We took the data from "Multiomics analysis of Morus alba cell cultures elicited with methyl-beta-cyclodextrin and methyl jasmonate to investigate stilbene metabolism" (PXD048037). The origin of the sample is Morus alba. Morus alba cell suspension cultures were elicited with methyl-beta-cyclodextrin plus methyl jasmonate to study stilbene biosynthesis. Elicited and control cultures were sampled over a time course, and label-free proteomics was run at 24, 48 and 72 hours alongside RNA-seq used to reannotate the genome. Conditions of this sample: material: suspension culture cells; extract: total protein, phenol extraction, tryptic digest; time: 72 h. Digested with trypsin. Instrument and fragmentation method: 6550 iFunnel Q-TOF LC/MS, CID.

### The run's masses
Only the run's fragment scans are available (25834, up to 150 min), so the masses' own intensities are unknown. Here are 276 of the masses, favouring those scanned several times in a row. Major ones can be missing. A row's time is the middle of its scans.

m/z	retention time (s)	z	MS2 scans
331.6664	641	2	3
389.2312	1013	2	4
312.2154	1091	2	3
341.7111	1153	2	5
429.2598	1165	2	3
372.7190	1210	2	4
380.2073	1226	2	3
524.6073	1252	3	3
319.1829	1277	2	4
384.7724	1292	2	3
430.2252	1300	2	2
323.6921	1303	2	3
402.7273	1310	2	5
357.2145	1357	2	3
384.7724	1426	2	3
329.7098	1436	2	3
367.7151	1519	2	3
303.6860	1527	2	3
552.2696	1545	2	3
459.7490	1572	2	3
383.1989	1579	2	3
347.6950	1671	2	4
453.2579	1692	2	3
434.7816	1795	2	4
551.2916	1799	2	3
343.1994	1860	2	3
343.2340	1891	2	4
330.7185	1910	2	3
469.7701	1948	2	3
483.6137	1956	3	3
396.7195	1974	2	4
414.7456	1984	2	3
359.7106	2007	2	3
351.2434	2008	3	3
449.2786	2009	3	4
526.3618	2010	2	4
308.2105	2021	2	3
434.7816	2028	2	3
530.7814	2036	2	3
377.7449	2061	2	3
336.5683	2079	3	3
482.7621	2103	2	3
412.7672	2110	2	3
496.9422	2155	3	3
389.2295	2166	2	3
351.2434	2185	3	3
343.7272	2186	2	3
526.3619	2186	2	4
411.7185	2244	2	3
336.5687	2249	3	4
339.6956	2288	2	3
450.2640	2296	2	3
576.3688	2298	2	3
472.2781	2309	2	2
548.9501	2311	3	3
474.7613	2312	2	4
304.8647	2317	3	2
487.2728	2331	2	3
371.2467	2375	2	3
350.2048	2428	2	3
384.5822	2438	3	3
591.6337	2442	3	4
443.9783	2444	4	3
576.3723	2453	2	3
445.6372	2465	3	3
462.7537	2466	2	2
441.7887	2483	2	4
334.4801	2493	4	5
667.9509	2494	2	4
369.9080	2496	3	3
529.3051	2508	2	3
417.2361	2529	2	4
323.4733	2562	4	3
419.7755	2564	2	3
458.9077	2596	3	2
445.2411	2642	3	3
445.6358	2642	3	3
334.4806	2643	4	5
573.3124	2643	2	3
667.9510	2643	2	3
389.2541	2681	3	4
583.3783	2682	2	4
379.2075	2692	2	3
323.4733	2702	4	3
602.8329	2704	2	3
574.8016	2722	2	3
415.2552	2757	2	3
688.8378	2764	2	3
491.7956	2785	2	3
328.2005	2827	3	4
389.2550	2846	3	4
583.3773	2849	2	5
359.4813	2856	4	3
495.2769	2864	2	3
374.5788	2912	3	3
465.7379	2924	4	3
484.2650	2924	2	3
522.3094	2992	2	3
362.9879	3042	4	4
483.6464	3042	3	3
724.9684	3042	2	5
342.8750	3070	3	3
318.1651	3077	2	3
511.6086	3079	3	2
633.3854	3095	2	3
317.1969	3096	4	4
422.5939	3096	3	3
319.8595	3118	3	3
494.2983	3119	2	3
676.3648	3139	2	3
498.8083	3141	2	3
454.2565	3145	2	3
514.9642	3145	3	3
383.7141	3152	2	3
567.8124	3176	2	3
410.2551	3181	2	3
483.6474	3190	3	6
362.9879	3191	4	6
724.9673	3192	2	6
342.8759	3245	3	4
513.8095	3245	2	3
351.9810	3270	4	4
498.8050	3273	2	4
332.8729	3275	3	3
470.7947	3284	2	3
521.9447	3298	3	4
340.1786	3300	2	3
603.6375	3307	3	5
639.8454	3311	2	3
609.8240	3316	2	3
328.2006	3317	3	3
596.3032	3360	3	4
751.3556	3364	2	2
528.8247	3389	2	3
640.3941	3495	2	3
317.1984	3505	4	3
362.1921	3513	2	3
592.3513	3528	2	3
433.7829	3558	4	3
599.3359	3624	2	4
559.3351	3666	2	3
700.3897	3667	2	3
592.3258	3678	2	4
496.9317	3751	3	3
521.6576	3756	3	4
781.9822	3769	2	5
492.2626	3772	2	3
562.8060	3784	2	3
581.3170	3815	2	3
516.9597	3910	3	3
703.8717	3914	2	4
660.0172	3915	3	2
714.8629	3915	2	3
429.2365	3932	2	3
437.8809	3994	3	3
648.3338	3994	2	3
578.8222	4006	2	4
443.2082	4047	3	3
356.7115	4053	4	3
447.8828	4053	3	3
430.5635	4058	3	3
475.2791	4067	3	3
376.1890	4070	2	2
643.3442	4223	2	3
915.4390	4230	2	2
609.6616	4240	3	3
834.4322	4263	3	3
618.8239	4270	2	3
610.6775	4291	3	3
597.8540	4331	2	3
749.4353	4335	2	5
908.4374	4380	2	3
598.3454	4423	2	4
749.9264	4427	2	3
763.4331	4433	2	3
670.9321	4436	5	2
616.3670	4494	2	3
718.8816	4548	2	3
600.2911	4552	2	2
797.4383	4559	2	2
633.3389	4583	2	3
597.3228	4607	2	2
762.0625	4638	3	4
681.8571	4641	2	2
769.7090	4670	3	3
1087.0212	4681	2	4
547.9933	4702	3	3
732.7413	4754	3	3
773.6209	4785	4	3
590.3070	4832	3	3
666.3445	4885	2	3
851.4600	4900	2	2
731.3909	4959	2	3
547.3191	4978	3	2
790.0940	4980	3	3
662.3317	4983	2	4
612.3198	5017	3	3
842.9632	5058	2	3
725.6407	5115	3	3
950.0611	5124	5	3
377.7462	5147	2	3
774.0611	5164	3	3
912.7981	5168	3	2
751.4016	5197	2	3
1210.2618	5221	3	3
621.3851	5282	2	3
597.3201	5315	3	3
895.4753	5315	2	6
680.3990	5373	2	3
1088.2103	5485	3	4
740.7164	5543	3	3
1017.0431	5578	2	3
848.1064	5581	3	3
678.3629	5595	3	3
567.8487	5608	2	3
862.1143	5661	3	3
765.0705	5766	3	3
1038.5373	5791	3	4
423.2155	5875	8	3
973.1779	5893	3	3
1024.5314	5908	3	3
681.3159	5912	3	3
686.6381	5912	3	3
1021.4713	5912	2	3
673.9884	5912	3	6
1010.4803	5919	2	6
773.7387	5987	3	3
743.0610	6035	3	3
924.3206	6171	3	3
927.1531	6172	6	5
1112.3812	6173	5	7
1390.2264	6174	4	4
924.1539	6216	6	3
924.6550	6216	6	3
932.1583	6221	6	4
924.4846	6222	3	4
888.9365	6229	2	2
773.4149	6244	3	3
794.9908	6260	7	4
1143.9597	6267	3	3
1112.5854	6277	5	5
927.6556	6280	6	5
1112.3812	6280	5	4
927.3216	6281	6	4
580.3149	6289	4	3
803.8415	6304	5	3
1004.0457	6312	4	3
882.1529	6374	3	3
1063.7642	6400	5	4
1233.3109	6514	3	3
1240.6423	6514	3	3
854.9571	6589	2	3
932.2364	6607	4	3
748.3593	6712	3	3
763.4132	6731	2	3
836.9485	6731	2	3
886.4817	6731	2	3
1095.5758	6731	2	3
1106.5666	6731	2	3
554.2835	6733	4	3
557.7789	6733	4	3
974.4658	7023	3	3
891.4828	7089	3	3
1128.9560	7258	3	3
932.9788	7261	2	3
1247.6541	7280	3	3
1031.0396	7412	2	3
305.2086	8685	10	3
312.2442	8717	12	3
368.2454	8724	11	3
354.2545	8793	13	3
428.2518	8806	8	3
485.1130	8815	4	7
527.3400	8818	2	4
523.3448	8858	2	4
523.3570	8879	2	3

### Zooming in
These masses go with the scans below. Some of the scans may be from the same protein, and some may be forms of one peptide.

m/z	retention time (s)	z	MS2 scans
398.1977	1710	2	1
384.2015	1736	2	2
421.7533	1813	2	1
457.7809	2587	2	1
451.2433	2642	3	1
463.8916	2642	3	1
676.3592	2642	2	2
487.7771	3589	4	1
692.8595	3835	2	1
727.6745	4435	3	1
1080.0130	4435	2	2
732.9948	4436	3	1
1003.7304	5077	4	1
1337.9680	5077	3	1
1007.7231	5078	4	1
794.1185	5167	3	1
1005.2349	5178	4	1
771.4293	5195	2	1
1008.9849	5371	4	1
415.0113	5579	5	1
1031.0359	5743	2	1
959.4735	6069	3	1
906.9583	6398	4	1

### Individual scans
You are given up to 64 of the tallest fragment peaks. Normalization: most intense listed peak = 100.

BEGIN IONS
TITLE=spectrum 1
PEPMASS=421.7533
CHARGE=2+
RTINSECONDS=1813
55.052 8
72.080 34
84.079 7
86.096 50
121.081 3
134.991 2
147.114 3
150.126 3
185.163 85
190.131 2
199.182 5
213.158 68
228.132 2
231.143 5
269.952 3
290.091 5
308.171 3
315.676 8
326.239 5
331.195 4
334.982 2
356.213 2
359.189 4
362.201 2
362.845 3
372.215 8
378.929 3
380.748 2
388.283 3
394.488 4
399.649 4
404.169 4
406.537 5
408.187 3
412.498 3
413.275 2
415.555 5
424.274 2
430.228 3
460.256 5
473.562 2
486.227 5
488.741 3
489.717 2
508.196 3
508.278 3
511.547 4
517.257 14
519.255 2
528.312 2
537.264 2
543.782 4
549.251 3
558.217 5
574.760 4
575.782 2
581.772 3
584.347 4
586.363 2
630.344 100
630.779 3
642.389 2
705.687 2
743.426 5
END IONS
Annotation: no ion series assigned
First choice: unidentified

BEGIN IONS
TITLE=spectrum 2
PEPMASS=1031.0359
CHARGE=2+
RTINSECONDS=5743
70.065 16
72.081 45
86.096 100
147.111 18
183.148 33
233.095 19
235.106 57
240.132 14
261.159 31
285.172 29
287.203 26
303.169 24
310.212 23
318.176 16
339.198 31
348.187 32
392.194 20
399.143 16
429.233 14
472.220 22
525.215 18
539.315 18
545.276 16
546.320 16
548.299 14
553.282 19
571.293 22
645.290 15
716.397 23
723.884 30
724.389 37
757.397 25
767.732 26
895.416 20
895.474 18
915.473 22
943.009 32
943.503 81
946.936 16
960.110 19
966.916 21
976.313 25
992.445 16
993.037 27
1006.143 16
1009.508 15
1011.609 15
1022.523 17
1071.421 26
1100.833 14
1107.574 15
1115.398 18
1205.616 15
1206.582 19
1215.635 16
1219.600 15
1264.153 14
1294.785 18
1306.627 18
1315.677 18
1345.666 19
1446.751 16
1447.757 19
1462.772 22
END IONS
Annotation: no ion series assigned
First choice: unidentified

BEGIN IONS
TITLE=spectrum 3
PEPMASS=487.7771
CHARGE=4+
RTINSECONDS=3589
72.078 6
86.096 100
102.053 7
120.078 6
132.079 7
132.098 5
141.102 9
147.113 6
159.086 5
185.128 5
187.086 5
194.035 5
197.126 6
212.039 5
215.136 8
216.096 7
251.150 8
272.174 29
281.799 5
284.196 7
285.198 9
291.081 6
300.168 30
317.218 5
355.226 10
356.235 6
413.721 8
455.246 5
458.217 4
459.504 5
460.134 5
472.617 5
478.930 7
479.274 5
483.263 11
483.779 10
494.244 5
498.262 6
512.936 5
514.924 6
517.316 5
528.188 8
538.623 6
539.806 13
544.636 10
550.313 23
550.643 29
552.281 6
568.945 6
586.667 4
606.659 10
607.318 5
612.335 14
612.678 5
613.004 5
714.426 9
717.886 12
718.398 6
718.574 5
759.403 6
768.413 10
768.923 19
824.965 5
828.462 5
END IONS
Annotation: 714.426 (y6) | 828.462 (y7 +N) | 483.263 (y8++ +H) | 539.806 (y9++ +I) | 717.886 (y12++ +NEI) | 478.930 (y12+++) | 768.413 (y13++ +T) | 824.965 (y14++ +I) | 550.313 (y14+++) | 612.335 (y15+++ +W) | 459.504 (y15++++) | 300.168 (b2 +IW) | 759.403 (y13-H2O++) | 272.174 (a2) | 197.126 (IT-H2O internal) | 215.136 (IT internal) | 216.096 (TN internal) | 251.150 (IH internal) | 72.078 (V immonium) | 86.096 (L/I immonium) | 102.053 (E immonium) | 550.643 (y14+++ iso1)
First choice: IWITNEIIHNPTVNKR (99%)

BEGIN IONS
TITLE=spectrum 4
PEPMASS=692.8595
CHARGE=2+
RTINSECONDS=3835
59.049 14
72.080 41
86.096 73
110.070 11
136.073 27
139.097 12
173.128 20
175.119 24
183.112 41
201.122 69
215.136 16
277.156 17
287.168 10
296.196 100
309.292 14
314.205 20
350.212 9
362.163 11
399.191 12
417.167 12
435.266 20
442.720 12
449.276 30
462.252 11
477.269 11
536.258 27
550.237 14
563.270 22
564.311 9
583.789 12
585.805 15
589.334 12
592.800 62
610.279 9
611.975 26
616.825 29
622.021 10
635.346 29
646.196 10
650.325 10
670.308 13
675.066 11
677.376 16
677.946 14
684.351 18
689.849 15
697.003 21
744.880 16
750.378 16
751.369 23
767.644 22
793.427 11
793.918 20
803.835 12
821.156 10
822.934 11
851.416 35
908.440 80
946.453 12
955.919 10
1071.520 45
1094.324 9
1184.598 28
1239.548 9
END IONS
Annotation: 175.119 (y1 +R) | 435.266 (y3 +IF) | 564.311 (y4 +E) | 851.416 (y7 +TDA) | 908.440 (y8 +G) | 1071.520 (y9 +Y) | 536.258 (y9++) | 1184.598 (y10 +L) | 592.800 (y10++) | 201.122 (b2 +VT) | 314.205 (b3 +L) | 477.269 (b4 +Y) | 635.346 (b6 +GT) | 750.378 (b7 +D) | 583.789 (y10-H2O++) | 183.112 (b2-H2O) | 296.196 (b3-H2O) | 173.128 (a2) | 449.276 (a4) | 684.351 (parent-NH3++) | 277.156 (LY internal) | 72.080 (V immonium) | 86.096 (L/I immonium) | 136.073 (Y immonium)
First choice: VTLYGTDAEIFR (99%)

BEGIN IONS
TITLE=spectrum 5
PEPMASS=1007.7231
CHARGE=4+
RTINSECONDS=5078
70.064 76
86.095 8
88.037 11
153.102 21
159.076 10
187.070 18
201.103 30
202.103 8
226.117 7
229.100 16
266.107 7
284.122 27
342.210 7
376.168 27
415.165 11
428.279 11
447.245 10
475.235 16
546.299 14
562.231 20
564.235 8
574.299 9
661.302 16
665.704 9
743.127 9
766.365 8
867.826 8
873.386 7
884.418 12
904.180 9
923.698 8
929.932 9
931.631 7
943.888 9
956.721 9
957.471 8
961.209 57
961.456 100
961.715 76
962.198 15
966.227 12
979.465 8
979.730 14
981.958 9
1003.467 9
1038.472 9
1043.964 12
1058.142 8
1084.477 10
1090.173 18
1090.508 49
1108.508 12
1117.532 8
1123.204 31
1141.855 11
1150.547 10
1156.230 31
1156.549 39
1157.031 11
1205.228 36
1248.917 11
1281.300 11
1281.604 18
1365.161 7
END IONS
Annotation: 428.279 (y4) | 1156.549 (y21++) | 1090.173 (y29+++) | 1123.204 (y30+++ +V) | 1156.230 (y31+++ +V) | 1205.228 (y32+++ +F) | 1248.917 (y33+++ +M) | 961.209 (y34++++ +P) | 187.070 (b2 +DA) | 284.122 (b3 +P) | 415.165 (b4 +M) | 562.231 (b5 +F) | 661.302 (b6 +V) | 1038.472 (b18-H2O++) | 159.076 (a2) | 1003.467 (parent-NH3++++) | 376.168 (PMF internal) | 475.235 (PMFV internal) | 70.064 (P immonium) | 86.095 (L/I immonium) | 961.456 (y34++++ iso1) | 961.715 (y34++++ iso2) | 1090.508 (y29+++ iso1)
First choice: DAPMFVVGVNEHEYKPELDIVSNASC(cam)TTNC(cam)LAPLAK and a potassium ion in place of a proton (+37.956 Da), position not fixed by the fragments (40%)

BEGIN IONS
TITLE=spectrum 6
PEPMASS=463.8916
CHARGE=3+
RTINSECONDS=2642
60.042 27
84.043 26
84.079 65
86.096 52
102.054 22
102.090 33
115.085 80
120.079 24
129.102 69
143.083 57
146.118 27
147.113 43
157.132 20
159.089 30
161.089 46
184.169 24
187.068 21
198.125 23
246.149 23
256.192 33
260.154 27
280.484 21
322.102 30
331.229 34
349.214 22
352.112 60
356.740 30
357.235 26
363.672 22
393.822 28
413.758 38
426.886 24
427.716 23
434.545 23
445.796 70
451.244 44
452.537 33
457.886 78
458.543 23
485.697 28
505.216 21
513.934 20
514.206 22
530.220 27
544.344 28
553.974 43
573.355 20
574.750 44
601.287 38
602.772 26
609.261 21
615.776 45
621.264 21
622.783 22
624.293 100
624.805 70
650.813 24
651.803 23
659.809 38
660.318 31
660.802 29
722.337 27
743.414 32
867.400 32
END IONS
Annotation: 147.113 (y1 +K) | 331.229 (y3 +AI) | 427.716 (y7++) | 624.293 (y10++ +TYE) | 659.809 (y11++ +A) | 143.083 (b2 +AA) | 530.220 (b9++) | 129.102 (y1-H2O) | 615.776 (y10-NH3++) | 650.813 (y11-H2O++) | 115.085 (a2) | 457.886 (parent-H2O+++) | 84.043 (E-H2O immonium) | 84.079 (K-NH3 immonium) | 86.096 (L/I immonium) | 102.054 (E immonium)
First choice: AATYEEIKDAIK with a calcium ion in place of two protons (+37.947 Da); the site is not settled (40%)

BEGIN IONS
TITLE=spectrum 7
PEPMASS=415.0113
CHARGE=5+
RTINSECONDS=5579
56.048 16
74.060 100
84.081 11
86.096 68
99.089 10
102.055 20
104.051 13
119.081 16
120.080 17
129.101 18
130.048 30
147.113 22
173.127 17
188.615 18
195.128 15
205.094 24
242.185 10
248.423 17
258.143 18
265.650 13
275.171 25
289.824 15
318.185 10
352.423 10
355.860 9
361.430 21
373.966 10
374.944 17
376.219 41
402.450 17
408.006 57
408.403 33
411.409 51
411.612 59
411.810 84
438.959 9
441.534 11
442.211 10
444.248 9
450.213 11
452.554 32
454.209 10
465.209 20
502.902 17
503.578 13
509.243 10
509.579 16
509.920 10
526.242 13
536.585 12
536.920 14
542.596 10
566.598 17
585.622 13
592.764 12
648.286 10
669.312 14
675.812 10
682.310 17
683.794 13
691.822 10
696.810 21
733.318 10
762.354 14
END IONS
Annotation: no ion series assigned
First choice: no confident match

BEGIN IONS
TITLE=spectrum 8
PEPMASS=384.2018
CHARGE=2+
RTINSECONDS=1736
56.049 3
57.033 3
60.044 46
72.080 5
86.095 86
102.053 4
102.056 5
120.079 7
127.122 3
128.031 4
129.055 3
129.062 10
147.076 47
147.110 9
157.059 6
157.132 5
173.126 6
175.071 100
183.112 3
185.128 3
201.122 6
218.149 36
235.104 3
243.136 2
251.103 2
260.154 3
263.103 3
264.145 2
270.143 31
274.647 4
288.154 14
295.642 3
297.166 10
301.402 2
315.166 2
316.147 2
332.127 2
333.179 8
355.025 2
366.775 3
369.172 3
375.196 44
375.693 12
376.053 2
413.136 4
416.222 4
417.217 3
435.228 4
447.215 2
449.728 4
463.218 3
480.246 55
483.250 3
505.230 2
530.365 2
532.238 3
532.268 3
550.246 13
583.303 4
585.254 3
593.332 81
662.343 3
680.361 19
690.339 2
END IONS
Annotation: 147.110 (y1 +K) | 218.149 (y2 +A) | 333.179 (y3 +D) | 480.246 (y4 +F) | 593.332 (y5 +I) | 297.166 (y5++) | 680.361 (y6 +S) | 175.071 (b2 +SS) | 288.154 (b3 +I) | 435.228 (b4 +F) | 550.246 (b5 +D) | 201.122 (y2-NH3) | 315.166 (y3-H2O) | 316.147 (y3-NH3) | 463.218 (y4-NH3) | 662.343 (y6-H2O) | 157.059 (b2-H2O) | 270.143 (b3-H2O) | 417.217 (b4-H2O) | 532.238 (b5-H2O) | 60.044 (a1) | 147.076 (a2) | 375.196 (parent-H2O++) | 375.693 (parent-NH3++) | 263.103 (FD internal) | 86.095 (L/I immonium) | 120.079 (F immonium)
First choice: SSIFDAK (99%)

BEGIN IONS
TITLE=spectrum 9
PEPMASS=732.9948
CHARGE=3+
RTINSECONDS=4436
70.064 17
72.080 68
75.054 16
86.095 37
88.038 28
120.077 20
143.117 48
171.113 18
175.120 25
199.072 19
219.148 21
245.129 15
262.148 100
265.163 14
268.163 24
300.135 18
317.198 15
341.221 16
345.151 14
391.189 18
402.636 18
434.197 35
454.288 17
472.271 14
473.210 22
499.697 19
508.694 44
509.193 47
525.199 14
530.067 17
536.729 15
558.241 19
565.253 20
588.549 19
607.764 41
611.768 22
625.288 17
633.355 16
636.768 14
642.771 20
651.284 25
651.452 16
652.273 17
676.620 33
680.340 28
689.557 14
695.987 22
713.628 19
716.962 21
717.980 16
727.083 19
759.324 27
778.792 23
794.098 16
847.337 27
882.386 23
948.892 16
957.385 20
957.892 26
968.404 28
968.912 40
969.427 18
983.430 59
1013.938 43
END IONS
Annotation: 175.120 (y1 +R) | 262.148 (y2 +S) | 434.197 (y4 +GD) | 680.340 (y6 +FV) | 983.430 (y9 +STD) | 847.337 (y15++) | 957.385 (y17++ +GY) | 1013.938 (y18++ +L) | 171.113 (b2 +GI) | 341.221 (b4 +LG) | 245.129 (y2-NH3) | 948.892 (y17-NH3++) | 143.117 (a2) | 72.080 (V immonium) | 86.095 (L/I immonium) | 88.038 (D immonium) | 957.892 (y17++ iso1)
First choice: GILGYTEEDVVSTDFVGDSR with a potassium ion in place of a proton (+37.956 Da) (unlocalised) (40%)

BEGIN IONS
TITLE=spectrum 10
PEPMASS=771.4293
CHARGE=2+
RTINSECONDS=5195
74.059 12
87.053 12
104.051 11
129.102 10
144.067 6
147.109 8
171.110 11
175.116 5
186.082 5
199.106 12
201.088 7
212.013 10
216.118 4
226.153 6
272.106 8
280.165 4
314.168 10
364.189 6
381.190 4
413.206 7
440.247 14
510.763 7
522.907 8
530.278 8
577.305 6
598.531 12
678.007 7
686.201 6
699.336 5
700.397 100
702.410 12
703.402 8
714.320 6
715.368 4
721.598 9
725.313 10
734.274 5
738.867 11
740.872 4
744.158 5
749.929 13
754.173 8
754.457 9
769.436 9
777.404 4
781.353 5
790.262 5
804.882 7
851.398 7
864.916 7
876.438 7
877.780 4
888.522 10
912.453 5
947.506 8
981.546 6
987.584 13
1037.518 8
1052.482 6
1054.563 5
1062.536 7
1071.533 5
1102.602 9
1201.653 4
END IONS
Annotation: 175.116 (y1 +R) | 702.410 (y6) | 888.522 (y8 +SV) | 987.584 (y9 +V) | 1102.602 (y10 +D) | 1201.653 (y11 +V) | 700.397 (y13++ +PT) | 440.247 (b4) | 314.168 (VDV internal) | 74.059 (T immonium)
First choice: (carb)-VPTVDVSVVDLTVR (40%)

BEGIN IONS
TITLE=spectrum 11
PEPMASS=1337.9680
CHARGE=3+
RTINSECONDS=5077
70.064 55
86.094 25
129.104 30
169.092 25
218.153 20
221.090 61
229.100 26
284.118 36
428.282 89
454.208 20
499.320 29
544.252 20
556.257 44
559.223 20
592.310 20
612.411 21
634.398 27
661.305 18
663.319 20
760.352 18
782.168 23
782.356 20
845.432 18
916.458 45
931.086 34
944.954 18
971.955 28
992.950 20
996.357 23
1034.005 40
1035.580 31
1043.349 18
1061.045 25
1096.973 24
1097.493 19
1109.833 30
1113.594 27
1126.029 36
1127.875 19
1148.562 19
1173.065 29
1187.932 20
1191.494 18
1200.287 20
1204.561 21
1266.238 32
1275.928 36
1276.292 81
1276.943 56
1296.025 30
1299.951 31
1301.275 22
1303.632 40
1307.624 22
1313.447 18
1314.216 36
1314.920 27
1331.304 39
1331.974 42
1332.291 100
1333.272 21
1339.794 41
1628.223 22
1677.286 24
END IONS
Annotation: 218.153 (y2 +AK) | 428.282 (y4 +PL) | 499.320 (y5 +A) | 612.411 (y6 +L) | 1148.562 (y21++) | 661.305 (b6) | 916.458 (b9 +VGV) | 971.955 (b17++) | 1303.632 (b23++) | 129.104 (y1-H2O) | 1331.974 (parent-H2O+++) | 1332.291 (parent-NH3+++) | 70.064 (P immonium) | 86.094 (L/I immonium)
First choice: DAPMFVVGVNEHEYKPELDIVSNASC(cam)TTNC(cam)LAPLAK, carrying a sodium ion in place of a proton (+21.982 Da) at an undetermined site (40%)

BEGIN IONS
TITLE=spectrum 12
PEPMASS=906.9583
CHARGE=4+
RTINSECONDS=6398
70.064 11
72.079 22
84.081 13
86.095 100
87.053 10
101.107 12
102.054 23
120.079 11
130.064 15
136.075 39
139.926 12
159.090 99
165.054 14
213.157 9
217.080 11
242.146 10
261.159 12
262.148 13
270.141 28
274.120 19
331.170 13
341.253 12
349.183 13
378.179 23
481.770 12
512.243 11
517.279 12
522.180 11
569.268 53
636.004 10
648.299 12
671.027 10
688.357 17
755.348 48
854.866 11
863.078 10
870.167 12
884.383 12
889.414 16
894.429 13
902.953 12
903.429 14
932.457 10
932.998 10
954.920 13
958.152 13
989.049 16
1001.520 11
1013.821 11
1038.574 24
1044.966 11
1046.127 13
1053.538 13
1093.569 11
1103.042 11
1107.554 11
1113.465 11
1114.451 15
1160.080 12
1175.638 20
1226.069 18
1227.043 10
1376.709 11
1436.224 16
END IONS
Annotation: 262.148 (y2 +SR) | 349.183 (y3 +S) | 512.243 (y4 +Y) | 569.268 (y5 +G) | 755.348 (y6 +W) | 378.179 (y6++) | 884.383 (y7 +E) | 1113.465 (y9 +DN) | 1226.069 (y20++) | 688.357 (b14++) | 989.049 (b19++) | 1038.574 (b20++ +V) | 331.170 (y3-H2O) | 270.141 (b3-H2O) | 261.159 (IF internal) | 274.120 (SW internal) | 341.253 (VKL internal) | 522.180 (YDNE internal) | 72.079 (V immonium) | 84.081 (K-NH3 immonium) | 86.095 (L/I immonium) | 101.107 (K immonium) | 102.054 (E immonium) | 120.079 (F immonium) | 136.075 (Y immonium) | 159.090 (W immonium)
First choice: SSIFDAKAGIALNSNFVKLVSWYDNEWGYSSR (90%)

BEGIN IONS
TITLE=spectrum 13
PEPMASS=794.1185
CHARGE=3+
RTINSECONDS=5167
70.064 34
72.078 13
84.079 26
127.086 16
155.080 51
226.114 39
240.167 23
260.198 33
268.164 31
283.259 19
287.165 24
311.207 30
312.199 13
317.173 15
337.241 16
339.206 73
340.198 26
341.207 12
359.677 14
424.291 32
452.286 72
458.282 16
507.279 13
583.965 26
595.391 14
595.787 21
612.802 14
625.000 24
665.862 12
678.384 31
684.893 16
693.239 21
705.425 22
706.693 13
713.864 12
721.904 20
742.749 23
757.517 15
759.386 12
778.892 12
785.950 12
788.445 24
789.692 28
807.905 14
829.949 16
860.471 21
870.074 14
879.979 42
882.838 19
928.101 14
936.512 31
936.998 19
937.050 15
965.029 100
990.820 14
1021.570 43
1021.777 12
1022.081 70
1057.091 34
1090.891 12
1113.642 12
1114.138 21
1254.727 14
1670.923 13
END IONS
Annotation: 260.198 (y2 +IK) | 1254.727 (y11) | 678.384 (y12++ +T) | 721.904 (y13++ +S) | 785.950 (y15++ +GA) | 879.979 (y17++ +TS) | 936.512 (y18++ +I) | 965.029 (y19++ +G) | 1021.570 (y20++ +I) | 1057.091 (y21++ +A) | 1113.642 (y22++ +L) | 155.080 (b2 +GP) | 268.164 (b3 +L) | 339.206 (b4 +A) | 452.286 (b5 +I) | 705.425 (b8-H2O) | 127.086 (a2) | 240.167 (a3) | 311.207 (a4) | 424.291 (a5) | 788.445 (parent-NH3+++) | 70.064 (P immonium) | 72.078 (V immonium) | 1114.138 (y22++ iso1)
First choice: GPLAIGITSGASTPDKVVEDVLIK (90%)

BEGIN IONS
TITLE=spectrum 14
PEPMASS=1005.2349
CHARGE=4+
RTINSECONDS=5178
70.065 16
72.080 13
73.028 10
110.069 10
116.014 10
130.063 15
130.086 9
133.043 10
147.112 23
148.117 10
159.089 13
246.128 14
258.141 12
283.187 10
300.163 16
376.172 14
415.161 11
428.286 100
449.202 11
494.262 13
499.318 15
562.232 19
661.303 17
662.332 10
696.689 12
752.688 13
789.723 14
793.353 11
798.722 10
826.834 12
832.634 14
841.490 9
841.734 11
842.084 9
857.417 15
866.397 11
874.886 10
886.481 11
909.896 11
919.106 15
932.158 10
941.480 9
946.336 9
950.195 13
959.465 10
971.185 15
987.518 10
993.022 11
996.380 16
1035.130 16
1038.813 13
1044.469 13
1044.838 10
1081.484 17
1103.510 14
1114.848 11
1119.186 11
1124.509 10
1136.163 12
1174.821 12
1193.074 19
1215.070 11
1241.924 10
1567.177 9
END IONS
Annotation: 147.112 (y1 +K) | 428.286 (y4 +PLA) | 499.318 (y5 +A) | 886.481 (y8 +NC(cam)L) | 987.518 (y9 +T) | 494.262 (y9++) | 415.161 (b4) | 562.232 (b5 +F) | 661.303 (b6 +V) | 1136.163 (b30+++) | 130.086 (y1-NH3) | 70.065 (P immonium) | 72.080 (V immonium) | 110.069 (H immonium) | 133.043 (C(cam) immonium)
First choice: DAPMFVVGVNEHEYKPELDIVS(fo)NASC(cam)TTNC(cam)LAPLAK (10%); else DAPMFVVGVNEHEYKPELDIVSNAS(fo)C(cam)TTNC(cam)LAPLAK (10%); else DAPMFVVGVNEHEYKPELDIVSNASC(cam)T(fo)TNC(cam)LAPLAK (5%)

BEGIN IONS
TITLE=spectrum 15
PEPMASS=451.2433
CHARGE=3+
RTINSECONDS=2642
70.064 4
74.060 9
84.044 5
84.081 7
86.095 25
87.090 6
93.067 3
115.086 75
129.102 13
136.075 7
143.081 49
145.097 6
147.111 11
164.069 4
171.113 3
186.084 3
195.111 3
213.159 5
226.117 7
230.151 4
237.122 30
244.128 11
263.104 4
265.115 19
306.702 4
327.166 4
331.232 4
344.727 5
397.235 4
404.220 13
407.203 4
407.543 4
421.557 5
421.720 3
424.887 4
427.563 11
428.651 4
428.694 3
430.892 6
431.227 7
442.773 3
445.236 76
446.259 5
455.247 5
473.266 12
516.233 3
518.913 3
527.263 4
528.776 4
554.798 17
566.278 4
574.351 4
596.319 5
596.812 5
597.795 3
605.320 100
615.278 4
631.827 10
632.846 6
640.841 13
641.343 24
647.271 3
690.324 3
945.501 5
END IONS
Annotation: 147.111 (y1 +K) | 74.060 (y1++) | 331.232 (y3 +AI) | 446.259 (y4 +D) | 574.351 (y5 +K) | 473.266 (y8++ +EEI) | 554.798 (y9++ +Y) | 605.320 (y10++ +T) | 640.841 (y11++ +A) | 427.563 (y11+++) | 143.081 (b2 +AA) | 244.128 (b3 +T) | 129.102 (y1-H2O) | 596.319 (y10-H2O++) | 596.812 (y10-NH3++) | 631.827 (y11-H2O++) | 226.117 (b3-H2O) | 647.271 (b6-H2O) | 115.086 (a2) | 445.236 (parent-H2O+++) | 237.122 (TY-CO internal) | 265.115 (TY internal) | 84.044 (E-H2O immonium) | 84.081 (K-NH3 immonium) | 86.095 (L/I immonium) | 136.075 (Y immonium)
First choice: AATYEEIKDAIK (99%)

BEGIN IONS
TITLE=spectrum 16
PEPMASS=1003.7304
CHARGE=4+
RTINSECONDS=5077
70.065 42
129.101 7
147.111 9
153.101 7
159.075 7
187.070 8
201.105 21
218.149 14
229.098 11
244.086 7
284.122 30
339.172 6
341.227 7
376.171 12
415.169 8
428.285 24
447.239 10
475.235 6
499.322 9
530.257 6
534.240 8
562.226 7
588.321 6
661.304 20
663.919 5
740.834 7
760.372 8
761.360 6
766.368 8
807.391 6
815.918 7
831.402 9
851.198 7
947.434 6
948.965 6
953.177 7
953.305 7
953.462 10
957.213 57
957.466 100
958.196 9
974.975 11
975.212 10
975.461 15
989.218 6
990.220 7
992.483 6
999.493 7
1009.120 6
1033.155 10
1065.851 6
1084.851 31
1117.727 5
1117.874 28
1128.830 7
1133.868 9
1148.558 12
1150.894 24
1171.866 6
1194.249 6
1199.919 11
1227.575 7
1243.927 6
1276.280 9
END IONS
Annotation: 147.111 (y1 +K) | 218.149 (y2 +A) | 428.285 (y4 +PL) | 499.322 (y5 +A) | 1148.558 (y21++) | 1065.851 (y28+++) | 1084.851 (y29+++ +G) | 1117.874 (y30+++ +V) | 1150.894 (y31+++ +V) | 1199.919 (y32+++ +F) | 957.213 (y34++++ +PM) | 974.975 (y35++++ +A) | 187.070 (b2 +DA) | 284.122 (b3 +P) | 415.169 (b4 +M) | 562.226 (b5 +F) | 661.304 (b6 +V) | 760.372 (b7 +V) | 831.402 (b22+++) | 975.461 (b26+++) | 1009.120 (b27+++ +T) | 1171.866 (b31+++) | 129.101 (y1-H2O) | 159.075 (a2) | 534.240 (a5) | 376.171 (PMF internal) | 475.235 (PMFV internal) | 70.065 (P immonium) | 957.466 (y34++++ iso1)
First choice: DAPMFVVGVNEHEYKPELDIVSNASC(cam)TTNC(cam)LAPLAK and a sodium ion in place of a proton (+21.982 Da), position not fixed by the fragments (40%)

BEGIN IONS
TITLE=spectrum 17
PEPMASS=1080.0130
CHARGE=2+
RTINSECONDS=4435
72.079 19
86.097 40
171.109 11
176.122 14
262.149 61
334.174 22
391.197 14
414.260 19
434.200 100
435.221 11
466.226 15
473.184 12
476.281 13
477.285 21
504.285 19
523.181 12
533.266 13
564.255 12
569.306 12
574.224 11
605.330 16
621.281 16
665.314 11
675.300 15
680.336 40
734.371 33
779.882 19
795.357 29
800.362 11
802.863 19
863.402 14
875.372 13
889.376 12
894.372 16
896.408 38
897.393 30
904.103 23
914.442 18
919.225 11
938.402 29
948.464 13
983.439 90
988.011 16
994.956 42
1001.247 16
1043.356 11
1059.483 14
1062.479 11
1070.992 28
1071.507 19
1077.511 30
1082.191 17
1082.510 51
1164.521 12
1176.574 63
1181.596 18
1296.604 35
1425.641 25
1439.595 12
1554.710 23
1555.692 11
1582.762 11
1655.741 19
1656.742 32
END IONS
Annotation: 262.149 (y2 +SR) | 434.200 (y4 +GD) | 533.266 (y5 +V) | 680.336 (y6 +F) | 795.357 (y7 +D) | 896.408 (y8 +T) | 983.439 (y9 +S) | 1082.510 (y10 +V) | 1181.596 (y11 +V) | 1296.604 (y12 +D) | 1425.641 (y13 +E) | 1554.710 (y14 +E) | 1655.741 (y15 +T) | 938.402 (y17++ +GY) | 994.956 (y18++ +L) | 171.109 (b2 +GI) | 504.285 (b5 +LGY) | 605.330 (b6 +T) | 734.371 (b7 +E) | 863.402 (b8 +E) | 1077.511 (b10 +DV) | 1176.574 (b11 +V) | 1059.483 (b10-H2O) | 1070.992 (parent-H2O++) | 1071.507 (parent-NH3++) | 334.174 (LGY internal) | 435.221 (LGYT internal) | 473.184 (EEDV internal) | 72.079 (V immonium) | 86.097 (L/I immonium) | 1656.742 (y15 iso1)
First choice: GILGYTEEDVVSTDFVGDSR (99%)

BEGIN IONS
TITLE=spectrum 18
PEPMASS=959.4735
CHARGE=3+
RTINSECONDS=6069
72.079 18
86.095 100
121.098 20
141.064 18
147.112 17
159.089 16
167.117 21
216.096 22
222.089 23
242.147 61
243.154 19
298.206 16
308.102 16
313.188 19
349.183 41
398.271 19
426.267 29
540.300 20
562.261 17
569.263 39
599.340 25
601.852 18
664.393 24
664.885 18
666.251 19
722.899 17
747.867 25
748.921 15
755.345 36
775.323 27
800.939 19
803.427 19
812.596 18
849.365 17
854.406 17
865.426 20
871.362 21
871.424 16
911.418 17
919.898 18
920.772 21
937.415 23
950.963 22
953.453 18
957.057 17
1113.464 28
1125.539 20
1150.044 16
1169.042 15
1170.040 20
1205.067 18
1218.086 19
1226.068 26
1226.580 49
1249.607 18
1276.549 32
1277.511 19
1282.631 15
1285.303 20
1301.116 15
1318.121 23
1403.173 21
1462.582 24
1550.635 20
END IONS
Relative to scan 12, this peptide measures about 748.41 Da lighter. The peaks in common include scan 12's y3, y5, y6, y9 and y20++.
Annotation: 349.183 (y3 +SSR) | 569.263 (y5 +GY) | 755.345 (y6 +W) | 1113.464 (y9 +DNE) | 1462.582 (y11 +WY) | 775.323 (y12++ +S) | 1125.539 (y18++) | 1169.042 (y19++ +S) | 1226.068 (y20++ +N) | 1282.631 (y21++ +L) | 1318.121 (y22++ +A) | 1403.173 (y24++ +GI) | 242.147 (b3 +AGI) | 313.188 (b4 +A) | 426.267 (b5 +L) | 664.393 (b13++) | 800.939 (b15++ +SW) | 871.424 (b9-NH3) | 953.453 (parent-H2O+++) | 72.079 (V immonium) | 86.095 (L/I immonium) | 159.089 (W immonium) | 1226.580 (y20++ iso1)
First choice: AGIALNSNFVKLVSWYDNEWGYSSR (99%)

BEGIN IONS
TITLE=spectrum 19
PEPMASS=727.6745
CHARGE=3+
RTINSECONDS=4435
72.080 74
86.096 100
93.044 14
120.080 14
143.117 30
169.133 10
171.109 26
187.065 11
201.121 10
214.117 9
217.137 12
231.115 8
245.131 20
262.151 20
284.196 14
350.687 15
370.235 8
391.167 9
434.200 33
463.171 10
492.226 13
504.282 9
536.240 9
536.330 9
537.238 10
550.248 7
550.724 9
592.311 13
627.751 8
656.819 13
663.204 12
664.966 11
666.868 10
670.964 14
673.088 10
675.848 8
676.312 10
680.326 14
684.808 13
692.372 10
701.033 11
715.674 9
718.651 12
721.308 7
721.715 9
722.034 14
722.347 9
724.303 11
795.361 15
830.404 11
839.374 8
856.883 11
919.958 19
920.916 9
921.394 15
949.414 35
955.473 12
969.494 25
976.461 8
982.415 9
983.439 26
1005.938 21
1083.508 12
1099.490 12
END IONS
Annotation: 262.151 (y2 +SR) | 434.200 (y4 +GD) | 680.326 (y6 +FV) | 795.361 (y7 +D) | 983.439 (y9 +ST) | 492.226 (y9++) | 839.374 (y15++) | 949.414 (y17++ +GY) | 1005.938 (y18++ +L) | 670.964 (y18+++) | 284.196 (b3 +GIL) | 504.282 (b5 +GY) | 1099.490 (b10) | 982.415 (b9-H2O) | 143.117 (a2) | 72.080 (V immonium) | 86.096 (L/I immonium) | 120.080 (F immonium)
First choice: GILGYTEEDVVSTDFVGDSR + a sodium ion in place of a proton (+21.982 Da) (site open) (40%)

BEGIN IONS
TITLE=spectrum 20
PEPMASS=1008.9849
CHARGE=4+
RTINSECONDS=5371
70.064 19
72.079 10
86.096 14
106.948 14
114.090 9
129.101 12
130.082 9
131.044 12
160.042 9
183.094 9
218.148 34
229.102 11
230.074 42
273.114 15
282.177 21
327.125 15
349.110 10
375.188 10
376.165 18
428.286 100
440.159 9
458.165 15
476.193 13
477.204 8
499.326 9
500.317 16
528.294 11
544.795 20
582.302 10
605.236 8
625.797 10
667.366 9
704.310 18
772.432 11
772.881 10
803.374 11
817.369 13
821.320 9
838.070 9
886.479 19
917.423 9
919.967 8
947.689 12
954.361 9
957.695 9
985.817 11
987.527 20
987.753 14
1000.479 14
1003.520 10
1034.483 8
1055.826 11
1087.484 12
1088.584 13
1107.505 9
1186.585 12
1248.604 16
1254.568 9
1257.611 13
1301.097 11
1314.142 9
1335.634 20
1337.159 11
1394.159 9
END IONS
Annotation: 218.148 (y2 +AK) | 428.286 (y4 +PL) | 499.326 (y5 +A) | 772.432 (y7 +C(cam)L) | 886.479 (y8 +N) | 987.527 (y9 +T) | 1088.584 (y10 +T) | 544.795 (y10++) | 1248.604 (y11 +C(cam)) | 1335.634 (y12 +S) | 230.074 (b2 +(carb)-DA) | 327.125 (b3 +P) | 458.165 (b4 +M) | 605.236 (b5 +F) | 704.310 (b6 +V) | 803.374 (b7 +V) | 1107.505 (b19++) | 1314.142 (b23++) | 129.101 (y1-H2O) | 440.159 (b4-H2O) | 131.044 (a1) | 229.102 (PM internal) | 376.165 (PMF internal) | 667.366 (PELDIV internal) | 70.064 (P immonium) | 72.079 (V immonium) | 86.096 (L/I immonium)
First choice: (carb)-DAPMFVVGVNEHEYKPELDIVSNASC(cam)TTNC(cam)LAPLAK (40%)

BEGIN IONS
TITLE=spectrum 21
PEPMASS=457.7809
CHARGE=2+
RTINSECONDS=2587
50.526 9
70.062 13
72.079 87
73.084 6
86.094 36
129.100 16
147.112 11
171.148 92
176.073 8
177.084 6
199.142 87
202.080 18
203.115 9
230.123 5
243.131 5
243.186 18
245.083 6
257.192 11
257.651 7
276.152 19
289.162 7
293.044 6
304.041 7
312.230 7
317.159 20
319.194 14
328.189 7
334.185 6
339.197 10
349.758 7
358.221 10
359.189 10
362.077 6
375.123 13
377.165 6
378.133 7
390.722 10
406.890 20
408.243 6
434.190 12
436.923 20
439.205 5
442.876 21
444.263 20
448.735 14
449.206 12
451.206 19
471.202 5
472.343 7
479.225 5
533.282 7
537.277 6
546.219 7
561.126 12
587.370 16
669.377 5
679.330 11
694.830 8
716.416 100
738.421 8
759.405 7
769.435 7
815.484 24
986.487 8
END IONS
Annotation: 147.112 (y1 +K) | 472.343 (y4 +VLI) | 587.370 (y5 +D) | 716.416 (y6 +E) | 815.484 (y7 +V) | 408.243 (y7++) | 199.142 (b2 +VV) | 328.189 (b3 +E) | 129.100 (y1-H2O) | 171.148 (a2) | 72.079 (V immonium) | 86.094 (L/I immonium) | 73.084 (V immonium iso1)
First choice: VVEDVLIK (99%)

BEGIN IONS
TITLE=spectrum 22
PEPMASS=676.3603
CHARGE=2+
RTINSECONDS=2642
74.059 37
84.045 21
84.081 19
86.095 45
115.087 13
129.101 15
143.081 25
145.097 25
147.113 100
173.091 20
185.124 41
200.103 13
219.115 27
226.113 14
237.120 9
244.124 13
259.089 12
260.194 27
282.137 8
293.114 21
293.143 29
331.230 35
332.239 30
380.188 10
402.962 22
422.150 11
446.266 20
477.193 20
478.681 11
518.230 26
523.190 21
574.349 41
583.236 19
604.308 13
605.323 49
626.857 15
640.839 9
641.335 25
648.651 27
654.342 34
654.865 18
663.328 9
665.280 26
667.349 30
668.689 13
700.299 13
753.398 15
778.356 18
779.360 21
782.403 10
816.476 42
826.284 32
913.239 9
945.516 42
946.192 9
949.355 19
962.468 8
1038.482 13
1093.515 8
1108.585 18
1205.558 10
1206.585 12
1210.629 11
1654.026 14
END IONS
Same neutral mass as scan 15, at another charge and at about the same time. Shared peaks include that scan's b2, y1, y3, y4, y5, y10++ and y11++.
Annotation: 147.113 (y1 +K) | 260.194 (y2 +I) | 331.230 (y3 +A) | 446.266 (y4 +D) | 574.349 (y5 +K) | 816.476 (y7 +EI) | 945.516 (y8 +E) | 1108.585 (y9 +Y) | 605.323 (y10++ +T) | 640.839 (y11++ +A) | 143.081 (b2 +AA) | 665.280 (b6) | 778.356 (b7 +I) | 129.101 (y1-H2O) | 518.230 (b5-H2O) | 115.087 (a2) | 667.349 (parent-H2O++) | 145.097 (AT-CO internal) | 173.091 (AT internal) | 293.114 (YE internal) | 74.059 (T immonium) | 84.045 (E-H2O immonium) | 84.081 (K-NH3 immonium) | 86.095 (L/I immonium)
First choice: AATYEEIKDAIK (99%)

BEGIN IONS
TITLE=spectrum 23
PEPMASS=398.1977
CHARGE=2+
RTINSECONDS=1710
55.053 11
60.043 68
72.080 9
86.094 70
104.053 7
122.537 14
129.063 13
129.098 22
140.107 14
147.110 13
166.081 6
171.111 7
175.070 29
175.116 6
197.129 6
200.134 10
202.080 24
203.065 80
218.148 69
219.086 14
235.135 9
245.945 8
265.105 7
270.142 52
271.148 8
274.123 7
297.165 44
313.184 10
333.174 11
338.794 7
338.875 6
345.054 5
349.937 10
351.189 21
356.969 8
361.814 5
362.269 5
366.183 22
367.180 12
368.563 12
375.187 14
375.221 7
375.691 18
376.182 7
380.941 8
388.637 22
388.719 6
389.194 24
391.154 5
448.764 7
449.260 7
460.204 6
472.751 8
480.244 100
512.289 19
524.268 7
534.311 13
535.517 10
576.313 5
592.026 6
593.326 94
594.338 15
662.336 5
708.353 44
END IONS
Relative to scan 8, this peptide measures about 27.99 Da heavier. The peaks in common include that scan's y1, y2, y3, y4, y5 and y5++. Shifted by that mass: scan 8's b2 to 203.065, y6 to 708.353.
Annotation: 147.110 (y1 +K) | 218.148 (y2 +A) | 333.174 (y3 +D) | 480.244 (y4 +F) | 593.326 (y5 +I) | 297.165 (y5++) | 708.353 (y6 +S(fo)) | 203.065 (b2 +SS(fo)) | 60.043 (a1) | 175.070 (a2) | 389.194 (parent-H2O++) | 376.182 (S(fo)IF internal) | 86.094 (L/I immonium)
First choice: SS(fo)IFDAK (60%); else (fo)-SSIFDAK (15%); else S(fo)SIFDAK (15%)

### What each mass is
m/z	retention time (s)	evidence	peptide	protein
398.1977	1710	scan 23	SS(fo)IFDAK (site uncertain)	Glyceraldehyde-3-phosphate dehydrogenase (W9RTC6)
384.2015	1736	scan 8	SSIFDAK	Glyceraldehyde-3-phosphate dehydrogenase (W9RTC6)
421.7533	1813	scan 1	no label	-
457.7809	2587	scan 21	VVEDVLIK	4-hydroxy-3-methylbut-2-enyl diphosphate reductase (A0A0M4K5E2)
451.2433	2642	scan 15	AATYEEIKDAIK	Glyceraldehyde-3-phosphate dehydrogenase (W9RTC6)
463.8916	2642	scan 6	AATYEEIKDAIK, carrying a calcium ion in place of two protons (+37.947 Da) at an undetermined site (only a guess)	Glyceraldehyde-3-phosphate dehydrogenase (W9RTC6), if the peptide is right
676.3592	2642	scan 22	AATYEEIKDAIK	Glyceraldehyde-3-phosphate dehydrogenase (W9RTC6)
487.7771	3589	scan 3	IWITNEIIHNPTVNKR	4-hydroxy-3-methylbut-2-enyl diphosphate reductase (A0A0M4K5E2)
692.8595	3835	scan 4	VTLYGTDAEIFR	DNA repair RAD52-like protein (W9SK35)
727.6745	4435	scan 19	GILGYTEEDVVSTDFVGDSR plus a sodium ion in place of a proton (+21.982 Da), site not determined (only a guess)	Glyceraldehyde-3-phosphate dehydrogenase (W9RTC6), if the peptide is right
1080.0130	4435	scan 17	GILGYTEEDVVSTDFVGDSR	Glyceraldehyde-3-phosphate dehydrogenase (W9RTC6)
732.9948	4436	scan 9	GILGYTEEDVVSTDFVGDSR + a potassium ion in place of a proton (+37.956 Da) (site open) (only a guess)	Glyceraldehyde-3-phosphate dehydrogenase (W9RTC6), if the peptide is right
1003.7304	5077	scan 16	DAPMFVVGVNEHEYKPELDIVSNASC(cam)TTNC(cam)LAPLAK + a sodium ion in place of a proton (+21.982 Da) (site open) (only a guess)	Glyceraldehyde-3-phosphate dehydrogenase (W9RTC6), if the peptide is right
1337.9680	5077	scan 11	DAPMFVVGVNEHEYKPELDIVSNASC(cam)TTNC(cam)LAPLAK, carrying a sodium ion in place of a proton (+21.982 Da) at an undetermined site (only a guess)	Glyceraldehyde-3-phosphate dehydrogenase (W9RTC6), if the peptide is right
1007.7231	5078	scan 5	DAPMFVVGVNEHEYKPELDIVSNASC(cam)TTNC(cam)LAPLAK with a potassium ion in place of a proton (+37.956 Da) (unlocalised) (only a guess)	Glyceraldehyde-3-phosphate dehydrogenase (W9RTC6), if the peptide is right
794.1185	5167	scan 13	GPLAIGITSGASTPDKVVEDVLIK	4-hydroxy-3-methylbut-2-enyl diphosphate reductase (A0A0M4K5E2)
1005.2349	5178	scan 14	DAPMFVVGVNEHEYKPELDIVS(fo)NASC(cam)TTNC(cam)LAPLAK (only a guess)	Glyceraldehyde-3-phosphate dehydrogenase (W9RTC6), if the peptide is right
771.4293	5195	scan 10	(carb)-VPTVDVSVVDLTVR (only a guess)	Glyceraldehyde-3-phosphate dehydrogenase (W9RTC6), if the peptide is right
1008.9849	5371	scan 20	(carb)-DAPMFVVGVNEHEYKPELDIVSNASC(cam)TTNC(cam)LAPLAK (only a guess)	Glyceraldehyde-3-phosphate dehydrogenase (W9RTC6), if the peptide is right
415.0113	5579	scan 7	no label	-
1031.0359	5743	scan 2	no label	-
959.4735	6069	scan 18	AGIALNSNFVKLVSWYDNEWGYSSR	Glyceraldehyde-3-phosphate dehydrogenase (W9RTC6)
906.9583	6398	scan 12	SSIFDAKAGIALNSNFVKLVSWYDNEWGYSSR	Glyceraldehyde-3-phosphate dehydrogenase (W9RTC6)

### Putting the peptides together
- Scans 3, 13 and 21: 3 peptides of 4-hydroxy-3-methylbut-2-enyl diphosphate reductase (A0A0M4K5E2, Morus alba). These scans cover residues 139-154 and 425-448 of its 461 residues.
- Scans 8, 12, 15, 17, 18, 22 and 23: 5 peptides of Glyceraldehyde-3-phosphate dehydrogenase (L484_006727, W9RTC6, Morus notabilis). These scans cover residues 257-268 and 277-328 of its 341 residues. Scans 5, 6, 9, 10, 11, 14, 16, 19 and 20 may belong here too.